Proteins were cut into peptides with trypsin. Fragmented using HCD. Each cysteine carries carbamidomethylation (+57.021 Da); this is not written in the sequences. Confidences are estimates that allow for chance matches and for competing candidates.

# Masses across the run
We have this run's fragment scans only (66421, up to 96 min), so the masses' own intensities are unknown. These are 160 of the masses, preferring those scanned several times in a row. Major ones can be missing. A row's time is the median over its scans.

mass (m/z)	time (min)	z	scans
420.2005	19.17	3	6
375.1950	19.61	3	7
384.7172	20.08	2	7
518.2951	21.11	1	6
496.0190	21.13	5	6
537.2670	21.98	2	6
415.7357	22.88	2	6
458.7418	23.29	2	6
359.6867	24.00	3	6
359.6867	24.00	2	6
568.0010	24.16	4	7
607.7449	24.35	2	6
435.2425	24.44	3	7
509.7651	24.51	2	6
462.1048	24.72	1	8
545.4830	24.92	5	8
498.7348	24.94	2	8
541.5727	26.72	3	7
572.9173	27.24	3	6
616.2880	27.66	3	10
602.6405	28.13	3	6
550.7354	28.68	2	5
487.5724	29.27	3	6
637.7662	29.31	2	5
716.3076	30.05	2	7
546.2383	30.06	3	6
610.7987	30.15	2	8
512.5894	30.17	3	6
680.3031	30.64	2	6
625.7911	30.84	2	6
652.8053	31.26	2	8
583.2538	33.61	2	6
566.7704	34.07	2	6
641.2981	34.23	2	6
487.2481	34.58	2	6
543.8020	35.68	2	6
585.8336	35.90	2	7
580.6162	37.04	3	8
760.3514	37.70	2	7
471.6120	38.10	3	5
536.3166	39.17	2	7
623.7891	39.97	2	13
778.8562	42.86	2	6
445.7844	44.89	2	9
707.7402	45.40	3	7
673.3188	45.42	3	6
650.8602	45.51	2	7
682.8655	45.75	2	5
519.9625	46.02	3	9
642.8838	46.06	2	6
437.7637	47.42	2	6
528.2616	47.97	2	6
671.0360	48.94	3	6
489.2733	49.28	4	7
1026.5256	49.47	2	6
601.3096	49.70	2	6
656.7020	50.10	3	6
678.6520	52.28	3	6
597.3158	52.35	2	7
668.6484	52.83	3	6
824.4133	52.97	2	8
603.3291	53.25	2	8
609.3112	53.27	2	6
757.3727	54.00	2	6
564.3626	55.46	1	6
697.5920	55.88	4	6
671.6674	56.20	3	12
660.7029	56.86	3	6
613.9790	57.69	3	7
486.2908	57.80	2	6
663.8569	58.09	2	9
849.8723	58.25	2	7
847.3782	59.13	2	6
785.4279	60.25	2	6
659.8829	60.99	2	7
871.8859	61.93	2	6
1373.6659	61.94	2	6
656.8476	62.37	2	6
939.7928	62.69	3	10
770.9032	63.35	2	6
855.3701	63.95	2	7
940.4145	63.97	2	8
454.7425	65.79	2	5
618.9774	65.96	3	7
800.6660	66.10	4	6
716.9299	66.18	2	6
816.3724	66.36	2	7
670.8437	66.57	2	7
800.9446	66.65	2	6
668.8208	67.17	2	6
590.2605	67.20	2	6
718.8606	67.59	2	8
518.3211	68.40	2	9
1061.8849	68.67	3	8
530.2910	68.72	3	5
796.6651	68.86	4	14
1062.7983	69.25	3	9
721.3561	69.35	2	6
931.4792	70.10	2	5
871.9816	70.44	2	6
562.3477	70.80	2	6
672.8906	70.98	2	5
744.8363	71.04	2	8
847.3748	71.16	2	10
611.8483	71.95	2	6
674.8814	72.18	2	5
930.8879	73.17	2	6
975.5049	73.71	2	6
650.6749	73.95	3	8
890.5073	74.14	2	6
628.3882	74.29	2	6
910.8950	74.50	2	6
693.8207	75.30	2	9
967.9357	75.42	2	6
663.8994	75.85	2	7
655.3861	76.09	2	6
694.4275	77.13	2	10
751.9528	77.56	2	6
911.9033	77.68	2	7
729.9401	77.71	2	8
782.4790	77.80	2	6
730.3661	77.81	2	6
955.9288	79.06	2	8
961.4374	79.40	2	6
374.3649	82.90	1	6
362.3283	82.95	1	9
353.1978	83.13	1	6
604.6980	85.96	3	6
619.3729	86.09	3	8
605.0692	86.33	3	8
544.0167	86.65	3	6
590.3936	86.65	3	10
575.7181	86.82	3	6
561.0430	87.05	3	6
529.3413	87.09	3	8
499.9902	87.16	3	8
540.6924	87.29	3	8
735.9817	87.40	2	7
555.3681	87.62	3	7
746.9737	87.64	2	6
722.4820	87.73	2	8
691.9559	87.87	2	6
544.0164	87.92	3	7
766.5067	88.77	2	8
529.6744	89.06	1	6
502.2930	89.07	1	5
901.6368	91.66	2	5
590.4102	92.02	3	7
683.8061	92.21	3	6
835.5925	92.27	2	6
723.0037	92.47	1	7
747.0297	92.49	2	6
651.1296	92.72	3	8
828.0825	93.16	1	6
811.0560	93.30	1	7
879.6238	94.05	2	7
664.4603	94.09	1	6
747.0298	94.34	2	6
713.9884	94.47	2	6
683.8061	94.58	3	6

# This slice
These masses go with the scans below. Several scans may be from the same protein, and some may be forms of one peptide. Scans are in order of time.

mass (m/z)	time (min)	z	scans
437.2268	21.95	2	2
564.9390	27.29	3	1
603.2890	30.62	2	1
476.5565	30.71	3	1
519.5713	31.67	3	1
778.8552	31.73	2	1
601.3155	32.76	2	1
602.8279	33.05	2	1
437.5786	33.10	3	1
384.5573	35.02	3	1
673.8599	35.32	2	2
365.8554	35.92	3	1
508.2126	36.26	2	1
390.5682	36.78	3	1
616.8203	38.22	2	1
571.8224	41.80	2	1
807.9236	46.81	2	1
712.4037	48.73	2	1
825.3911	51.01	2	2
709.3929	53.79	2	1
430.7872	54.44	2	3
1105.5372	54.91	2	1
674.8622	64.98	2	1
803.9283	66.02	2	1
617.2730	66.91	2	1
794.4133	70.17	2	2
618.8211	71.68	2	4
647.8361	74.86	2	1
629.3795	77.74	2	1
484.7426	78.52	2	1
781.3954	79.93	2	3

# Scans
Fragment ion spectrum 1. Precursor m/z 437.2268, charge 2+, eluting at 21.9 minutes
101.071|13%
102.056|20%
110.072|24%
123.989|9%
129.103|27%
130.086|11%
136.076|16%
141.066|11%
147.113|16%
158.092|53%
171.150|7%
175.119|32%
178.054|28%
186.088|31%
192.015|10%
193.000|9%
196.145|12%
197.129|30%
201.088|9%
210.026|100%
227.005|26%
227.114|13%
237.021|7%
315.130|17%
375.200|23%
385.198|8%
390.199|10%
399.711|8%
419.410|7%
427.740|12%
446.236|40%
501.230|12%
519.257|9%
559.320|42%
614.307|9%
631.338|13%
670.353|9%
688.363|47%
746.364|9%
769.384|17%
Proposed sequence: QGELAEAR (95%)
Explained peaks: a2 (158.092); y6 (688.363); y5 (559.320); y4 (446.236); y1 (175.119); b2 (186.088); y3 (375.200); imm(E) (102.056); b3 (315.130); a1 (101.071); y6-H2O (670.353)

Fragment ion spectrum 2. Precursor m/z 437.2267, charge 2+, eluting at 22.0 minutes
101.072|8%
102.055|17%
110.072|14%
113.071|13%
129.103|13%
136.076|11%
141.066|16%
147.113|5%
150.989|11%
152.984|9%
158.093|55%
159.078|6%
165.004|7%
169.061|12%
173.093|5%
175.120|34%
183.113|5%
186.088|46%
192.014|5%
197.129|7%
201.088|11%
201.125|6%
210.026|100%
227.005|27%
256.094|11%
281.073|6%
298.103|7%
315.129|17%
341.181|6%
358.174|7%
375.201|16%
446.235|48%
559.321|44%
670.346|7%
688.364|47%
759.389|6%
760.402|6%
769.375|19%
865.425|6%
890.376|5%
Same precursor as scan 1 and at about the same time. Shared peaks include that scan's b2, b3, y1, y3, y4, y5 and y6.
Proposed sequence: QGELAEAR (90%); GQELAEAR (10%)
Explained peaks, assuming the first: a2 (158.093); y4 (446.235); y6 (688.364); b2 (186.088); y5 (559.321); y1 (175.120); b3 (315.129); imm(E) (102.055); y3 (375.201); b2-NH3 (169.061); int AE (201.088); a1 (101.072); y6-H2O (670.346); b3-NH3 (298.103); y3-NH3 (358.174); int AE-CO (173.093)

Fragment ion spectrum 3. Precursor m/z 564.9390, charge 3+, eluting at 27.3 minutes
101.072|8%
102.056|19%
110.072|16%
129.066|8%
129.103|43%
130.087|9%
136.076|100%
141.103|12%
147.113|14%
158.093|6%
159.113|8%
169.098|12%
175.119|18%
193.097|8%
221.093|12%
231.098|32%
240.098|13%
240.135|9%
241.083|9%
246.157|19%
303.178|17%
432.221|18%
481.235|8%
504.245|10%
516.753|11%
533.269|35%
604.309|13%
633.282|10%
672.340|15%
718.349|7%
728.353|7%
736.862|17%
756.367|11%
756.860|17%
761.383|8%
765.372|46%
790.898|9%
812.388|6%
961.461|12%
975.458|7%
Proposed sequence: YGESRPVADNATEAGR (99%)
Explained peaks: imm(Y) (136.076); y15(2+) (765.372); y5 (533.269); int TE (231.098); imm(E) (102.056); y4 (432.221); y1 (175.119); y15-NH3(2+) (756.860); y3 (303.178); y14(2+) (736.862); y13(2+) (672.340); y6 (604.309); b2 (221.093); y15-H2O(2+) (756.367); int AG (129.066); int AG-CO (101.072); a2 (193.097); y7 (718.349); y14-NH3(2+) (728.353); b9 (975.458); y1-NH3 (158.093)

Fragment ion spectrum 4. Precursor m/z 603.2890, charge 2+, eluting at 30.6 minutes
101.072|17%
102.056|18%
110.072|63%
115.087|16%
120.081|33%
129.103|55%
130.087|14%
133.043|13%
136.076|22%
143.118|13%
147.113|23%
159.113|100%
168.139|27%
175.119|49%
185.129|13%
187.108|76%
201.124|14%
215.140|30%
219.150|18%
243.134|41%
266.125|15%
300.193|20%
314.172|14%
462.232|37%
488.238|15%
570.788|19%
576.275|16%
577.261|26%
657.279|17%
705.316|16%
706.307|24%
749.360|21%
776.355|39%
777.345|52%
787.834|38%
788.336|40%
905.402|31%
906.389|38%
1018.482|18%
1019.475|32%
Proposed sequence: SVLEAEN[Deamidated]SAER (98%)
Explained peaks: a2 (159.113); b2 (187.108); y7 (777.345); y1 (175.119); y8 (906.389); y4 (462.232); y9 (1019.475); y5 (577.261); y6 (706.307); b3 (300.193); imm(E) (102.056); int LEA (314.172)

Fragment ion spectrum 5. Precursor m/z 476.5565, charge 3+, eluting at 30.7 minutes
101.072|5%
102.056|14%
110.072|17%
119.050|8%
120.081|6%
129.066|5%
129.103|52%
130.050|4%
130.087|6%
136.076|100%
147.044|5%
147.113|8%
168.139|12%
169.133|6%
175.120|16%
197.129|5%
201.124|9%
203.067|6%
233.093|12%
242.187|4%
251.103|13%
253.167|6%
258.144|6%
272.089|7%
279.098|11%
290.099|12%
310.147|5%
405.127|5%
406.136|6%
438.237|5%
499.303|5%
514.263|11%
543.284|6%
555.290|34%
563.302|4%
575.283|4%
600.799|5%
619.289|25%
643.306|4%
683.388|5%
Proposed sequence: YDSSDLKPEAM[Oxidation]R (40%)
Explained peaks: imm(Y) (136.076); y5-CH4SO (555.290); y5 (619.289); y1 (175.120); imm(E) (102.056); a2 (251.103); int DSS (290.099); b2 (279.098); int DSS-H2O (272.089); y10-CH4SO(2+) (543.284); int DSSD (405.127); y6-CH4SO (683.388); y5(2+) (310.147); y10(2+) (575.283)

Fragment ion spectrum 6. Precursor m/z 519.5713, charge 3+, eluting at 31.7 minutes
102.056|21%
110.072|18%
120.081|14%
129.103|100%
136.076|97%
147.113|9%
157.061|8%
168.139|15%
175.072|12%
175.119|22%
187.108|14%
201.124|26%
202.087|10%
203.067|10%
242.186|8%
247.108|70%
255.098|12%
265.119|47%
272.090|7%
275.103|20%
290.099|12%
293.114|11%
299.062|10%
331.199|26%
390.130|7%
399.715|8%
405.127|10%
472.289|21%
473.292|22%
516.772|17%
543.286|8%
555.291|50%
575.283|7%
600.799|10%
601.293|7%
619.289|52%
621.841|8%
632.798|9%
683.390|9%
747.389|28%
Proposed sequence: EYDSSDLKPEAM[Oxidation]R (90%)
Explained peaks: imm(Y) (136.076); y5 (619.289); y5-CH4SO (555.291); a2 (265.119); y6 (747.389); y1 (175.119); a1 (102.056); b2-H2O (275.103); int DSS (290.099); b2 (293.114); y11-CH4SO(2+) (600.799); int DSSD (405.127); y11(2+) (632.798); y6-CH4SO (683.390); y10-CH4SO(2+) (543.286); b3-H2O (390.130); y10(2+) (575.283); int DSS-H2O (272.090)

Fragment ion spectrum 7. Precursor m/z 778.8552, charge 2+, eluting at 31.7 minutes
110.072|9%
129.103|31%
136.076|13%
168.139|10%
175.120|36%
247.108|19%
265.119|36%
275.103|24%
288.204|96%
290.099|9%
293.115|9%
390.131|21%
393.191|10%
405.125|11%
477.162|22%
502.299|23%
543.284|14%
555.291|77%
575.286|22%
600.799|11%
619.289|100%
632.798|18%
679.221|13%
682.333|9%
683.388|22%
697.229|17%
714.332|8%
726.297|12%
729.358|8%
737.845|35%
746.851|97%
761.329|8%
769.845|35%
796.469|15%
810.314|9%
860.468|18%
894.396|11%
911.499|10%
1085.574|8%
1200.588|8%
Same neutral mass as scan 6, in a different charge state and at about the same time. Shared peaks include scan 6's b2, y1, y5, y10(2+) and y11(2+).
Proposed sequence: EYDSSDLKPEAM[Oxidation]R (99%)
Explained peaks: y5 (619.289); p-CH4SO(2+) (746.851); y5-CH4SO (555.291); y1 (175.120); a2 (265.119); p-H2O(2+) (769.845); b2-H2O (275.103); y10(2+) (575.286); y6-CH4SO (683.388); b4-H2O (477.162); b3-H2O (390.131); y11(2+) (632.798); y7 (860.468); b6 (697.229); y7-CH4SO (796.469); y10-CH4SO(2+) (543.284); imm(Y) (136.076); b6-H2O (679.221); y11-CH4SO(2+) (600.799); int DSSD (405.125); y8-CH4SO (911.499); y3 (393.191); int DSS (290.099); b7 (810.314); b2 (293.115); y12-CH4SO(2+) (682.333); y11-CH4SO (1200.588); y12(2+) (714.332)

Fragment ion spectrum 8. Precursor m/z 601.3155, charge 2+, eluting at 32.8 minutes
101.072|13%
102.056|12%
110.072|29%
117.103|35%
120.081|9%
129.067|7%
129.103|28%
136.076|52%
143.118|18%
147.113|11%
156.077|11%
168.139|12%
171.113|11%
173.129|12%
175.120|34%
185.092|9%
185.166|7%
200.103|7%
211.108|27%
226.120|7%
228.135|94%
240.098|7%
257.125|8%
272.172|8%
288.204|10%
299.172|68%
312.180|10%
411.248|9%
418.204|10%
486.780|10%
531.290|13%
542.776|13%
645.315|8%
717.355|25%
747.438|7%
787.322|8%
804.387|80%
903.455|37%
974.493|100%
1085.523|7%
Proposed sequence: VQAVSGELGGER (99%)
Explained peaks: y10 (974.493); b2 (228.135); y8 (804.387); b3 (299.172); y9 (903.455); y1 (175.120); b2-NH3 (211.108); y7 (717.355); int AV-CO (143.118); imm(Q) (101.072); y5 (531.290); y11-H2O(2+) (542.776); imm(E) (102.056); int AV (171.113); y4 (418.204); int QA (200.103); y11-NH3 (1085.523)

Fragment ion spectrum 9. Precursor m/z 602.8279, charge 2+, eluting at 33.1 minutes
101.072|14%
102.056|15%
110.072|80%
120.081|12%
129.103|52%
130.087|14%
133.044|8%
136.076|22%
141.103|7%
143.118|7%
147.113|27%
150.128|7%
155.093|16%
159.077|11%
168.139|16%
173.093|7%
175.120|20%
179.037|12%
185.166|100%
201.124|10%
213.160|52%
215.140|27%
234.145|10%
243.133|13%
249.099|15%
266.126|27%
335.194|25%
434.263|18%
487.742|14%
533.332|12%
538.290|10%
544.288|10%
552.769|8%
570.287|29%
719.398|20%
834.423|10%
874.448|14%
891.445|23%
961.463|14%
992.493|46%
Proposed sequence: VLTGDN[Deamidated]AVVTSK (95%)
Explained peaks: a2 (185.166); b2 (213.160); y1-H2O (129.103); y10 (992.493); int LT (215.140); y1 (147.113); y3 (335.194); y9 (891.445); y7 (719.398); y4 (434.263); y10-H2O(2+) (487.742); y1-NH3 (130.087); y5 (533.332); int TG (159.077); y8 (834.423); int VT (201.124); y11-H2O(2+) (544.288); y2 (234.145)

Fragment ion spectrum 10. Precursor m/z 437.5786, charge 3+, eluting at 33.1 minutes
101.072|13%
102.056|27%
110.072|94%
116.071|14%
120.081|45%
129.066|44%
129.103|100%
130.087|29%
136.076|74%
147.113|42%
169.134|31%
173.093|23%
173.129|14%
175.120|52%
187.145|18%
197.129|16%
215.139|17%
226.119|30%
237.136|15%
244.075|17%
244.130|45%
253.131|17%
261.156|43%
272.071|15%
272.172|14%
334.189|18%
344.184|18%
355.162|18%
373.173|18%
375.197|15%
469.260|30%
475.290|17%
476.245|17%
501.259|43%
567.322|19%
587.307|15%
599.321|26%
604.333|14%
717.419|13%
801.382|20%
Proposed sequence: IPVHM[Oxidation]IETINK (99%)
Explained peaks: y1-H2O (129.103); imm(H) (110.072); y2-NH3 (244.130); y2 (261.156); y8(2+) (501.259); y1 (147.113); y8-CH4SO(2+) (469.260); y1-NH3 (130.087); imm(E) (102.056); y10(2+) (599.321); y10-CH4SO(2+) (567.322); int IET (344.184); int PVH (334.189); y4 (475.290); y5-NH3 (587.307); y5 (604.333); y6 (717.419)

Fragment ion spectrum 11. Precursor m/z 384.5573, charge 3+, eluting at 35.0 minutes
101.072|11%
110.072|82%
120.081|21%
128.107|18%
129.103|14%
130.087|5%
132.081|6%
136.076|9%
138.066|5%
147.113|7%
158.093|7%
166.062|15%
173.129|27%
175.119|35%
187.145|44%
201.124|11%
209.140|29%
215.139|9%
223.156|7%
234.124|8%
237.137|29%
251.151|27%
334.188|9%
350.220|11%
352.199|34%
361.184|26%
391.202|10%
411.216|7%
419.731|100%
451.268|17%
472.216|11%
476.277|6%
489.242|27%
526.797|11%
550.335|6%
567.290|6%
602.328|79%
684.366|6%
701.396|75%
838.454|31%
Proposed sequence: VTIHVLQGER (99%)
Explained peaks: y7(2+) (419.731); imm(H) (110.072); y5 (602.328); y6 (701.396); int TI-CO (187.145); y1 (175.119); int TIH (352.199); y7 (838.454); int HV-CO (209.140); int HV (237.137); a2 (173.129); int IH (251.151); y4 (489.242); y3 (361.184); b4 (451.268); y4-NH3 (472.216); int IHV (350.220); imm(Q) (101.072); y9(2+) (526.797); b2 (201.124); int TI (215.139); int TIH-H2O (334.188); y7-NH3(2+) (411.216); int IH-CO (223.156); y1-NH3 (158.093); y6-NH3 (684.366); y8(2+) (476.277); b5 (550.335)

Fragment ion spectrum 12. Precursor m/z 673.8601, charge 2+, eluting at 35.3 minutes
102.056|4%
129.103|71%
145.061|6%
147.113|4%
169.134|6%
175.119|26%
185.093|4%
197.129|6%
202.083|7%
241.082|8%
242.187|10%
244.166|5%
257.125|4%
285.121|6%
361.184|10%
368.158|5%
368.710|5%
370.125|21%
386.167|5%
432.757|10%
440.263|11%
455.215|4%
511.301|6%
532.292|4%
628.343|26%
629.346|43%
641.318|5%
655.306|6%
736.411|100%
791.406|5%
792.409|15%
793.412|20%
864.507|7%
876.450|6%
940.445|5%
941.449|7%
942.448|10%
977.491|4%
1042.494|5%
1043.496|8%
Proposed sequence: [Gln->pyro-Glu]-QEELKPQAPAPR (99%)
Explained peaks: y7 (736.411); y1 (175.119); b3 (370.125); y4 (440.263); y8(2+) (432.757); b2 (241.082); y8 (864.507); y5 (511.301); y7(2+) (368.710); imm(E) (102.056)

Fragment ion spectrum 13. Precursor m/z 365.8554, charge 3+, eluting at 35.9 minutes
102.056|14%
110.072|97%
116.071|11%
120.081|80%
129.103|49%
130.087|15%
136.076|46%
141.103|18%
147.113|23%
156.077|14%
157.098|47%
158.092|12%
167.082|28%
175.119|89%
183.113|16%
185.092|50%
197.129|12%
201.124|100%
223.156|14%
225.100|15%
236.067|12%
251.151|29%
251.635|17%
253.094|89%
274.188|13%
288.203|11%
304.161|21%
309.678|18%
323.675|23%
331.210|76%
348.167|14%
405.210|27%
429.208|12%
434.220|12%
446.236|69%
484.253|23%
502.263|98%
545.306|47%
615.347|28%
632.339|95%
Proposed sequence: DLDHLPTER (99%)
Explained peaks: a2 (201.124); y4 (502.263); imm(H) (110.072); y1 (175.119); y5 (615.347); y3 (405.210); y4-H2O (484.253); y2 (304.161); y4(2+) (251.635); imm(E) (102.056); y1-NH3 (158.092); y7(2+) (434.220)

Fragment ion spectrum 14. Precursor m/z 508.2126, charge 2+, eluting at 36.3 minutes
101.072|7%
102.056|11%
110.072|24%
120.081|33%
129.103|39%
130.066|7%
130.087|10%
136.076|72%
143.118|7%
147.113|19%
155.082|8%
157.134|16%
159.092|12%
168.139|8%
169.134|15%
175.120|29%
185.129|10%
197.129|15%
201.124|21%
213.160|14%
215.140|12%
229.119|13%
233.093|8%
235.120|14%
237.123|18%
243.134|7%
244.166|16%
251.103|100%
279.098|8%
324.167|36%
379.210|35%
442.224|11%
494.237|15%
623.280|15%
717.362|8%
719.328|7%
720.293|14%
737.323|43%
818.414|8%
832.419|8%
Proposed sequence: DYNEDGFR (99%)
Explained peaks: a2 (251.103); imm(Y) (136.076); y6 (737.323); y3 (379.210); imm(F) (120.081); y1 (175.120); y4 (494.237); y5 (623.280); y6-NH3 (720.293); imm(E) (102.056); b2 (279.098)

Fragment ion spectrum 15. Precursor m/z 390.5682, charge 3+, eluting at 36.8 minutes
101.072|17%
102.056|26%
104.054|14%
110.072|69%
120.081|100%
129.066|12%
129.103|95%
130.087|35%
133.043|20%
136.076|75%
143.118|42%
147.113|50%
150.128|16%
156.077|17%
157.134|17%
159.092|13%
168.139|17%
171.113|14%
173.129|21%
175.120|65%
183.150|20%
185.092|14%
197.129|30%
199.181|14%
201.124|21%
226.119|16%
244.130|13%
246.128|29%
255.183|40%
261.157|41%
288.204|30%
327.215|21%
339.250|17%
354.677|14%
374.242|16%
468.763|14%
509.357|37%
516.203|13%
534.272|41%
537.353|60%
Proposed sequence: GLRPIVCINK (99%)
Explained peaks: y1-H2O (129.103); b5 (537.353); y1 (147.113); a2 (143.118); y2 (261.157); y4 (534.272); a5 (509.357); y1-NH3 (130.087); b3 (327.215); imm(C(cam)) (133.043); y3 (374.242); b2 (171.113); y2-NH3 (244.130)

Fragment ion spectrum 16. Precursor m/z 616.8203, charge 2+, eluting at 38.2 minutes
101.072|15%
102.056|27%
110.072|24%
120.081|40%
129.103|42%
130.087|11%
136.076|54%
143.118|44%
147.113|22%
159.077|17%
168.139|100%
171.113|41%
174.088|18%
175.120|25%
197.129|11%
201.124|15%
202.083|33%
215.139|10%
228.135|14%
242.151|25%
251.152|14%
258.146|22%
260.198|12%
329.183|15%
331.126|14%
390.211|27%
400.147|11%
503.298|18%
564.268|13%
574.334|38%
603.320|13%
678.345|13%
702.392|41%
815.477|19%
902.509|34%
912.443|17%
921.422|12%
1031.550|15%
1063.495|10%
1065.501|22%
Proposed sequence: NSESLQALSAGR (99%)
Explained peaks: y7 (702.392); y6 (574.334); y9 (902.509); b2 (202.083); imm(E) (102.056); y4 (390.211); y1 (175.120); y8 (815.477); y5 (503.298); a2 (174.088); b9-H2O (912.443); int SLQ (329.183); imm(Q) (101.072); y10 (1031.550); b3 (331.126); b4-H2O (400.147)

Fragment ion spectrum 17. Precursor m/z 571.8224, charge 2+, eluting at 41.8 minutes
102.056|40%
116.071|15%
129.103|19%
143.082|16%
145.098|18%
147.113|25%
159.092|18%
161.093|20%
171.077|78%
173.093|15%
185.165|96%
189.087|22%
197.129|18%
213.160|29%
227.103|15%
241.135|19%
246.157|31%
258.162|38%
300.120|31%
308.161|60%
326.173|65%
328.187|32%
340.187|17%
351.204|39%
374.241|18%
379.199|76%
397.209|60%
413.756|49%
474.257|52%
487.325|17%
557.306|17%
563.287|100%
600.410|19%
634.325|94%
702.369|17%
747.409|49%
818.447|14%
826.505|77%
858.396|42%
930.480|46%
Proposed sequence: VLDIVQ[Deamidated]PTEK (98%)
Explained peaks: a2 (185.165); y4 (474.257); y8 (930.480); imm(E) (102.056); b3 (328.187); b2 (213.160); y1 (147.113); y1-H2O (129.103); y6 (702.369)

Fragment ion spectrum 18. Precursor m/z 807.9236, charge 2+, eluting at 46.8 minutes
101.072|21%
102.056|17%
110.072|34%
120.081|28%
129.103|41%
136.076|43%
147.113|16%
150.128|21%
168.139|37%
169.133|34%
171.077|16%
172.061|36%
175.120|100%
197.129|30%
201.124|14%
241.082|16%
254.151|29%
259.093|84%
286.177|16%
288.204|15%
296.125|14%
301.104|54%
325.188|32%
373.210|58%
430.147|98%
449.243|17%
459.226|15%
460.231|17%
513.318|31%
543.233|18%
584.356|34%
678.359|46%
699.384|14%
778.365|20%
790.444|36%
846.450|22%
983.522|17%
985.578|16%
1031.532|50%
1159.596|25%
Proposed sequence: TSAPVQGQFDAPGALR (99%)
Explained peaks: y1 (175.120); y10 (1031.532); y13(2+) (678.359); y6 (584.356); int PVQ (325.188); y5 (513.318); imm(F) (120.081); y11 (1159.596); y8 (846.450); imm(Q) (101.072); b2-H2O (171.077); y2 (288.204); y7 (699.384)

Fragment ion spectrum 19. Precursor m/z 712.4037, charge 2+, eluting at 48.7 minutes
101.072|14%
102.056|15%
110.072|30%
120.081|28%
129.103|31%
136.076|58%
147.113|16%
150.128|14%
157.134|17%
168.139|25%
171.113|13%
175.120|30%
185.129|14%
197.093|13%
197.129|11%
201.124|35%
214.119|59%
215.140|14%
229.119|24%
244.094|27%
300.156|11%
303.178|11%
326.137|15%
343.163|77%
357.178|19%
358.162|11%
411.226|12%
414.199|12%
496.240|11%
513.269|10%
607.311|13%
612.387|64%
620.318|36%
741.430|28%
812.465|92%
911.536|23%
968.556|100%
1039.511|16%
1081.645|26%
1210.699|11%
Proposed sequence: VNELGVAEPLVQR (50%); VNELGVAEPIVQR (50%)
Explained peaks, assuming the first: y9 (968.556); y7 (812.465); b3 (343.163); y5 (612.387); b2 (214.119); y1 (175.120); y6 (741.430); int NE (244.094); y10 (1081.645); y8 (911.536); int NEL (357.178); b3-NH3 (326.137); imm(E) (102.056); imm(Q) (101.072); int LG (171.113); b2-NH3 (197.093); int NELG (414.199); int AEPL (411.226); y2 (303.178); int ELG (300.156); b5-NH3 (496.240); b5 (513.269)

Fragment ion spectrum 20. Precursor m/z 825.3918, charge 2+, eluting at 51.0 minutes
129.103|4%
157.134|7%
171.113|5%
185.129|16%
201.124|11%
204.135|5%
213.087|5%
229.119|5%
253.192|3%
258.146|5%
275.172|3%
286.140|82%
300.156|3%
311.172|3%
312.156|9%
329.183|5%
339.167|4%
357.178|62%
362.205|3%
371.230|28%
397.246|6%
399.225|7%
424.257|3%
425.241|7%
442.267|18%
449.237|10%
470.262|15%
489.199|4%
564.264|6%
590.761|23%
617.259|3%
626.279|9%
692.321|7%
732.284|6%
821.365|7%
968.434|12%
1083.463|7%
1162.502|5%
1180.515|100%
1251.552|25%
Proposed sequence: LGDIAPDFEQDSSAGK (99%)
Explained peaks: y11 (1180.515); b3 (286.140); int GDIA (357.178); a4 (371.230); y12 (1251.552); y11(2+) (590.761); a5 (442.267); int IA (185.129); b5 (470.262); y9 (968.434); int DI-CO (201.124); y5 (449.237); y12(2+) (626.279); b4 (399.225); y8 (821.365); y10 (1083.463); int IA-CO (157.134); y7 (692.321); y6 (564.264); int PDFEQD (732.284); y2 (204.135); int PD (213.087); b2 (171.113); int DI (229.119); y11-H2O (1162.502); a3 (258.146); y1-H2O (129.103); int PDFE (489.199); int PDFEQ (617.259); y4 (362.205); int DIA (300.156); y3 (275.172)

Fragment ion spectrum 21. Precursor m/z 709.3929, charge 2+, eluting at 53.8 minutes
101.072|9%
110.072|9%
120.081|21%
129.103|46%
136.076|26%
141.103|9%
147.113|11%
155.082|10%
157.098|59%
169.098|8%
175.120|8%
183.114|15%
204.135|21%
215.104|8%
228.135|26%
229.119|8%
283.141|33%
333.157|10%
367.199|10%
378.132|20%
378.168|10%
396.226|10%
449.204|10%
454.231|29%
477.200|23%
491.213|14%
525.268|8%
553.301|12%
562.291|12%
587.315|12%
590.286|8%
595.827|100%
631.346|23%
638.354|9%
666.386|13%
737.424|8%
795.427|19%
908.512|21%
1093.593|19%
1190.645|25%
Proposed sequence: GVAPGQLELVSYGK (99%)
Explained peaks: y11(2+) (595.827); b2 (157.098); a2 (129.103); int PGQ (283.141); y4 (454.231); b3 (228.135); imm(Y) (136.076); y11 (1190.645); y12(2+) (631.346); y2 (204.135); y8 (908.512); y10 (1093.593); y7 (795.427); y6 (666.386); y5 (553.301); y11-NH3(2+) (587.315); y1 (147.113); int PGQL (396.226); y3 (367.199); int PG (155.082); int AP-CO (141.103); imm(Q) (101.072); int PGQLEL (638.354); int PGQLE (525.268); int AP (169.098)

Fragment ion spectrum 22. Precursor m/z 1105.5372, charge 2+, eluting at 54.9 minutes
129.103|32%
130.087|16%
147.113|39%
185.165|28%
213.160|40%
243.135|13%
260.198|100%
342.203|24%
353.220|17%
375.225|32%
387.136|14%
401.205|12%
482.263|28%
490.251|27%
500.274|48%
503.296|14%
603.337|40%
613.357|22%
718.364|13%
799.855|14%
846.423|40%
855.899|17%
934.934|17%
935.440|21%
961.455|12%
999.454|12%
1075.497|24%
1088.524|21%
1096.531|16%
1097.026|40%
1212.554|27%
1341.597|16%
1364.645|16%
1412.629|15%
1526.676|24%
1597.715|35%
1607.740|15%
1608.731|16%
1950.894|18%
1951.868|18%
Proposed sequence: not identified

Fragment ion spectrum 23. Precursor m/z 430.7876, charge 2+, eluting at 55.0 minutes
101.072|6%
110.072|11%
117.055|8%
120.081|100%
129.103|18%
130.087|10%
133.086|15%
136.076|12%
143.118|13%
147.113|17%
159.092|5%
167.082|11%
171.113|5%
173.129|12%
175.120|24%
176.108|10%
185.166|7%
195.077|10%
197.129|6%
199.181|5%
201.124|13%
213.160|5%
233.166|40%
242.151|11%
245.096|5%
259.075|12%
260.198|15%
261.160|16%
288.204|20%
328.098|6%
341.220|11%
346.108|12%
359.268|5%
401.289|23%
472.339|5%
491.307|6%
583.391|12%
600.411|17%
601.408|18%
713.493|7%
Proposed sequence: FIQLVLK (95%)
Explained peaks: imm(F) (120.081); a2 (233.166); y1-H2O (129.103); y5 (600.411); y1 (147.113); b2 (261.160); y2 (260.198); int QLV (341.220); int IQ (242.151); y1-NH3 (130.087); y6 (713.493); int LV-CO (185.166); imm(Q) (101.072); y3 (359.268); int LV (213.160)

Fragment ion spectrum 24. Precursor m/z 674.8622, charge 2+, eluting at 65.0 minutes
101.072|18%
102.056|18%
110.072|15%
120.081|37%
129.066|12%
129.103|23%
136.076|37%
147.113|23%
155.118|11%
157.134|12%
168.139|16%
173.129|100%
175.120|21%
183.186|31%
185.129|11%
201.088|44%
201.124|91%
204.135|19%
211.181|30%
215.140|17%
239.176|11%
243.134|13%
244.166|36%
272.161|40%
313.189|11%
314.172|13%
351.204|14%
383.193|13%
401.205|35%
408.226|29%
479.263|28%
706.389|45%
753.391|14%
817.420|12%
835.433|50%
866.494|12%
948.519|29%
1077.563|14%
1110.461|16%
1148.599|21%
Proposed sequence: SLAEIEGGIAGFGK (99%)
Explained peaks: a2 (173.129); b2 (201.124); y9 (835.433); y8 (706.389); int AE (201.088); b3 (272.161); imm(F) (120.081); a3 (244.166); b4 (401.205); y10 (948.519); y4 (408.226); y5 (479.263); y1 (147.113); y1-H2O (129.103); y12 (1148.599); y2 (204.135); imm(E) (102.056); int AG-CO (101.072); int EI-CO (215.140); y11 (1077.563); y3 (351.204); int EI (243.134); b4-H2O (383.193); int LAE (314.172); int LA-CO (157.134); y9-H2O (817.420); int AG (129.066); int LA (185.129)

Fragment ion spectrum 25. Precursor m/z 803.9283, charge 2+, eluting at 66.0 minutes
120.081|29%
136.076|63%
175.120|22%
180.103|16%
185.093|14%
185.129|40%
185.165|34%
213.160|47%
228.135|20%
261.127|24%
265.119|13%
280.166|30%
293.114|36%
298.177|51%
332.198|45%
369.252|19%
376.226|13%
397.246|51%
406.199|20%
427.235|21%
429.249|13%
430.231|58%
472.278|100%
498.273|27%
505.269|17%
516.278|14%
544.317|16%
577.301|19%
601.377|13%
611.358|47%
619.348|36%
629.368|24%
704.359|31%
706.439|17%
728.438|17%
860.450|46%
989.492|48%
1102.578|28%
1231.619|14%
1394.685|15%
Proposed sequence: VLYEIEGVSEELAR (99%)
Explained peaks: imm(Y) (136.076); y9 (989.492); b2 (213.160); y8 (860.450); a2 (185.165); y6 (704.359); y10 (1102.578); y1 (175.120); int LYE (406.199); b4 (505.269); y12 (1394.685); y11 (1231.619); b3 (376.226)

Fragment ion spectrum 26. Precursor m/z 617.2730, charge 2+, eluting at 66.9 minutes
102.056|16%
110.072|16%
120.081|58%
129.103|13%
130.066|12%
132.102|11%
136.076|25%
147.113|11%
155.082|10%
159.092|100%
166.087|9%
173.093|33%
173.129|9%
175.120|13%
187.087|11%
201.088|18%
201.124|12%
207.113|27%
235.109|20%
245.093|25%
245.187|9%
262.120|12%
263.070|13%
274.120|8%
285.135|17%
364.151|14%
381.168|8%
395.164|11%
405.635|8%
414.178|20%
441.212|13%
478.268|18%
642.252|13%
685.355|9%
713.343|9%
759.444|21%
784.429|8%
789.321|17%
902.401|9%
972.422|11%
Proposed sequence: FHEWLGDSWG (65%)
Explained peaks: imm(W) (159.092); imm(F) (120.081); b3 (414.178); b2 (285.135); imm(E) (102.056); imm(H) (110.072); y2 (262.120); b8 (972.422); b5 (713.343)

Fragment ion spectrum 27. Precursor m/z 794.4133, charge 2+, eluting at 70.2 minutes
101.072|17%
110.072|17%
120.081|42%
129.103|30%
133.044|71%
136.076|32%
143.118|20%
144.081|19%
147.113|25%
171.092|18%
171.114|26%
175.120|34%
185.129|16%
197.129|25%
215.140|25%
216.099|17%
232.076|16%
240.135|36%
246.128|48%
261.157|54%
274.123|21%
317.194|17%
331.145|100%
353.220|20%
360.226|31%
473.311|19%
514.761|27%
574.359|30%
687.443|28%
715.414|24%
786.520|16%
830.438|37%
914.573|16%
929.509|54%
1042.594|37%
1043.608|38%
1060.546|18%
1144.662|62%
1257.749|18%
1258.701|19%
Proposed sequence: SGANSEIVDALVDAAR (90%)
Explained peaks: y9 (929.509); y10 (1042.594); y8 (830.438); y1 (175.120); y7 (715.414); b3 (216.099); y3 (317.194)
Further peaks fit a co-eluting peptide: VACITEQVLTLVNK/2 at m/z 794.45, with y1 (147.113); b2 (171.114); y2 (261.157); b3 (331.145); y3 (360.226); y4 (473.311); y5 (574.359); y6 (687.443); y8 (914.573); y9 (1043.608); y10 (1144.662); y11 (1257.749)

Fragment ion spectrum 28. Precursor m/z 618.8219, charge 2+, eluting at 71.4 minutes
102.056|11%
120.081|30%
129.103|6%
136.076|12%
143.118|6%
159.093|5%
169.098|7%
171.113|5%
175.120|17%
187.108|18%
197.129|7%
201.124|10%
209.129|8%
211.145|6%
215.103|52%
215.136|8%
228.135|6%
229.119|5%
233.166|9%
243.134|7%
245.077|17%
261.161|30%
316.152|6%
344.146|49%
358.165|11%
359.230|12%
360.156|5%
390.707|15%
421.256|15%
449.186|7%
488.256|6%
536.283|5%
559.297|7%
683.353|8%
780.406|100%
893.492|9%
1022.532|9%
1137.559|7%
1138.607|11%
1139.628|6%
Proposed sequence: VDELPFDFVR (99%)
Explained peaks: y6 (780.406); b2 (215.103); b3 (344.146); imm(F) (120.081); a2 (187.108); y1 (175.120); int DE (245.077); y6(2+) (390.707); y3 (421.256); imm(E) (102.056); y8 (1022.532); y7 (893.492); y5 (683.353); y9 (1137.559); int EL (243.134); int LP (211.145); a3 (316.152); int PFD (360.156); y4 (536.283)

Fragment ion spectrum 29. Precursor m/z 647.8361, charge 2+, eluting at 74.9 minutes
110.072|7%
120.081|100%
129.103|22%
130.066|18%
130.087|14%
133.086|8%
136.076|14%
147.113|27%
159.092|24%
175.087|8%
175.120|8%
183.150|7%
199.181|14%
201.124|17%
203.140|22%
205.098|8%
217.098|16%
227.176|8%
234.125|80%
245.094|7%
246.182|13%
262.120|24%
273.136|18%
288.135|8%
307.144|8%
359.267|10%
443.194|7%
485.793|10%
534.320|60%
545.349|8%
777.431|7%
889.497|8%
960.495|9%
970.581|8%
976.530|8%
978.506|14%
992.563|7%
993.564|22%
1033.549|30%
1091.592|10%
Proposed sequence: GTFGSGWGWLVK (85%)
Explained peaks: imm(F) (120.081); y1 (147.113); imm(W) (159.092); y1-H2O (129.103); y1-NH3 (130.087); y2 (246.182); y3 (359.267); y4 (545.349); b3-H2O (288.135)

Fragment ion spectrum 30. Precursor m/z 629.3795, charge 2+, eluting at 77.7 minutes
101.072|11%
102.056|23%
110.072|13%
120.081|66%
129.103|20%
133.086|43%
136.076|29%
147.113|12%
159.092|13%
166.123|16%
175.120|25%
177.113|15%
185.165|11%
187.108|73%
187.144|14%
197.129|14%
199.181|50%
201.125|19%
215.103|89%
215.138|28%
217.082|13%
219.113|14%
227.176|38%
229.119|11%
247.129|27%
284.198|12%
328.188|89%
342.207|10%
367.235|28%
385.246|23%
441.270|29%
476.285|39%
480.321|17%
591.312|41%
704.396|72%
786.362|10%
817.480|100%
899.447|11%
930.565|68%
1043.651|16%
Proposed sequence: unknown

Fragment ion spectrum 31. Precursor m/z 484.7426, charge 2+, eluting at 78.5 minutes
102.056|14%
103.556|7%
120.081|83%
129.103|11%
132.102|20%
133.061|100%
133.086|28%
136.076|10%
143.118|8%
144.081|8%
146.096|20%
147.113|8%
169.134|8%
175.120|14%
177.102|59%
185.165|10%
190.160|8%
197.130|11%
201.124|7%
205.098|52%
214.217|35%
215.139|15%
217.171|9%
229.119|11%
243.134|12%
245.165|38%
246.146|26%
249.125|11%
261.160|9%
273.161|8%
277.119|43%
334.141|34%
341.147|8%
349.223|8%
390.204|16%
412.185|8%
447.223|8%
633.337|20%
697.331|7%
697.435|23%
Proposed sequence: EFIDFAGGI (90%)
Explained peaks: imm(F) (120.081); b2 (277.119); int DFA (334.141); y3 (246.146); y1 (132.102); b3 (390.204); a1 (102.056); a2 (249.125); int IDFA (447.223)

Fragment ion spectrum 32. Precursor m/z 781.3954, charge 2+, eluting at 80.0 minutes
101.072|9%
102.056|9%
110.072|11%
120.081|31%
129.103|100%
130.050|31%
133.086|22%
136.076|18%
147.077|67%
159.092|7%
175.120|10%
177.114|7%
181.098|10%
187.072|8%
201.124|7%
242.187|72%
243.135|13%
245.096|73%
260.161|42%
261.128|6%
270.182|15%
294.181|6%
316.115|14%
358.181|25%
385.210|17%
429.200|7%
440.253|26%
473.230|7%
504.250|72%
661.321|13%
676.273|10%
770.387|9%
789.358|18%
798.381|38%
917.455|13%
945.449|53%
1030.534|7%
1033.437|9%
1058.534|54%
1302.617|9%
Proposed sequence: no confident match

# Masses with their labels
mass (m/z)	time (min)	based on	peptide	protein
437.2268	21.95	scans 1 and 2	QGELAEAR	-
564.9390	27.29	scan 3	YGESRPVADNATEAGR	-
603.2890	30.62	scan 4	SVLEAEN[Deamidated]SAER	-
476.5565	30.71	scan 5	YDSSDLKPEAM[Oxidation]R (only a guess)	-
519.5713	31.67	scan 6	EYDSSDLKPEAM[Oxidation]R	-
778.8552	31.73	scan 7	EYDSSDLKPEAM[Oxidation]R	-
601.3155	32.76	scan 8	VQAVSGELGGER	-
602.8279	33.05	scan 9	VLTGDN[Deamidated]AVVTSK	-
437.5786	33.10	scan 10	IPVHM[Oxidation]IETINK	-
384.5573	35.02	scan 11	VTIHVLQGER	-
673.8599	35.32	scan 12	[Gln->pyro-Glu]-QEELKPQAPAPR	-
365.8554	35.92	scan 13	DLDHLPTER	-
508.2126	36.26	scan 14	DYNEDGFR	-
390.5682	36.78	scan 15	GLRPIVCINK	-
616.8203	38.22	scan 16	NSESLQALSAGR	-
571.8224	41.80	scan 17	VLDIVQ[Deamidated]PTEK	-
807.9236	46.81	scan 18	TSAPVQGQFDAPGALR	-
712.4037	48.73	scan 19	VNELGVAEPLVQR (I or L uncertain)	-
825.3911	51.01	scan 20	LGDIAPDFEQDSSAGK	-
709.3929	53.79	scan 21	GVAPGQLELVSYGK	-
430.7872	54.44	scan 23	FIQLVLK	MYO1D
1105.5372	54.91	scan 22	no label	-
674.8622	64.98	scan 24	SLAEIEGGIAGFGK	-
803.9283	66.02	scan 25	VLYEIEGVSEELAR	-
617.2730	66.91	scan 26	FHEWLGDSWG (uncertain)	-
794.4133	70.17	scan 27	SGANSEIVDALVDAAR	-
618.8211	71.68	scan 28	VDELPFDFVR	-
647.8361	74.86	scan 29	GTFGSGWGWLVK	-
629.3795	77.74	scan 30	no label	-
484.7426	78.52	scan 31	EFIDFAGGI	-
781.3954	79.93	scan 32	no label	-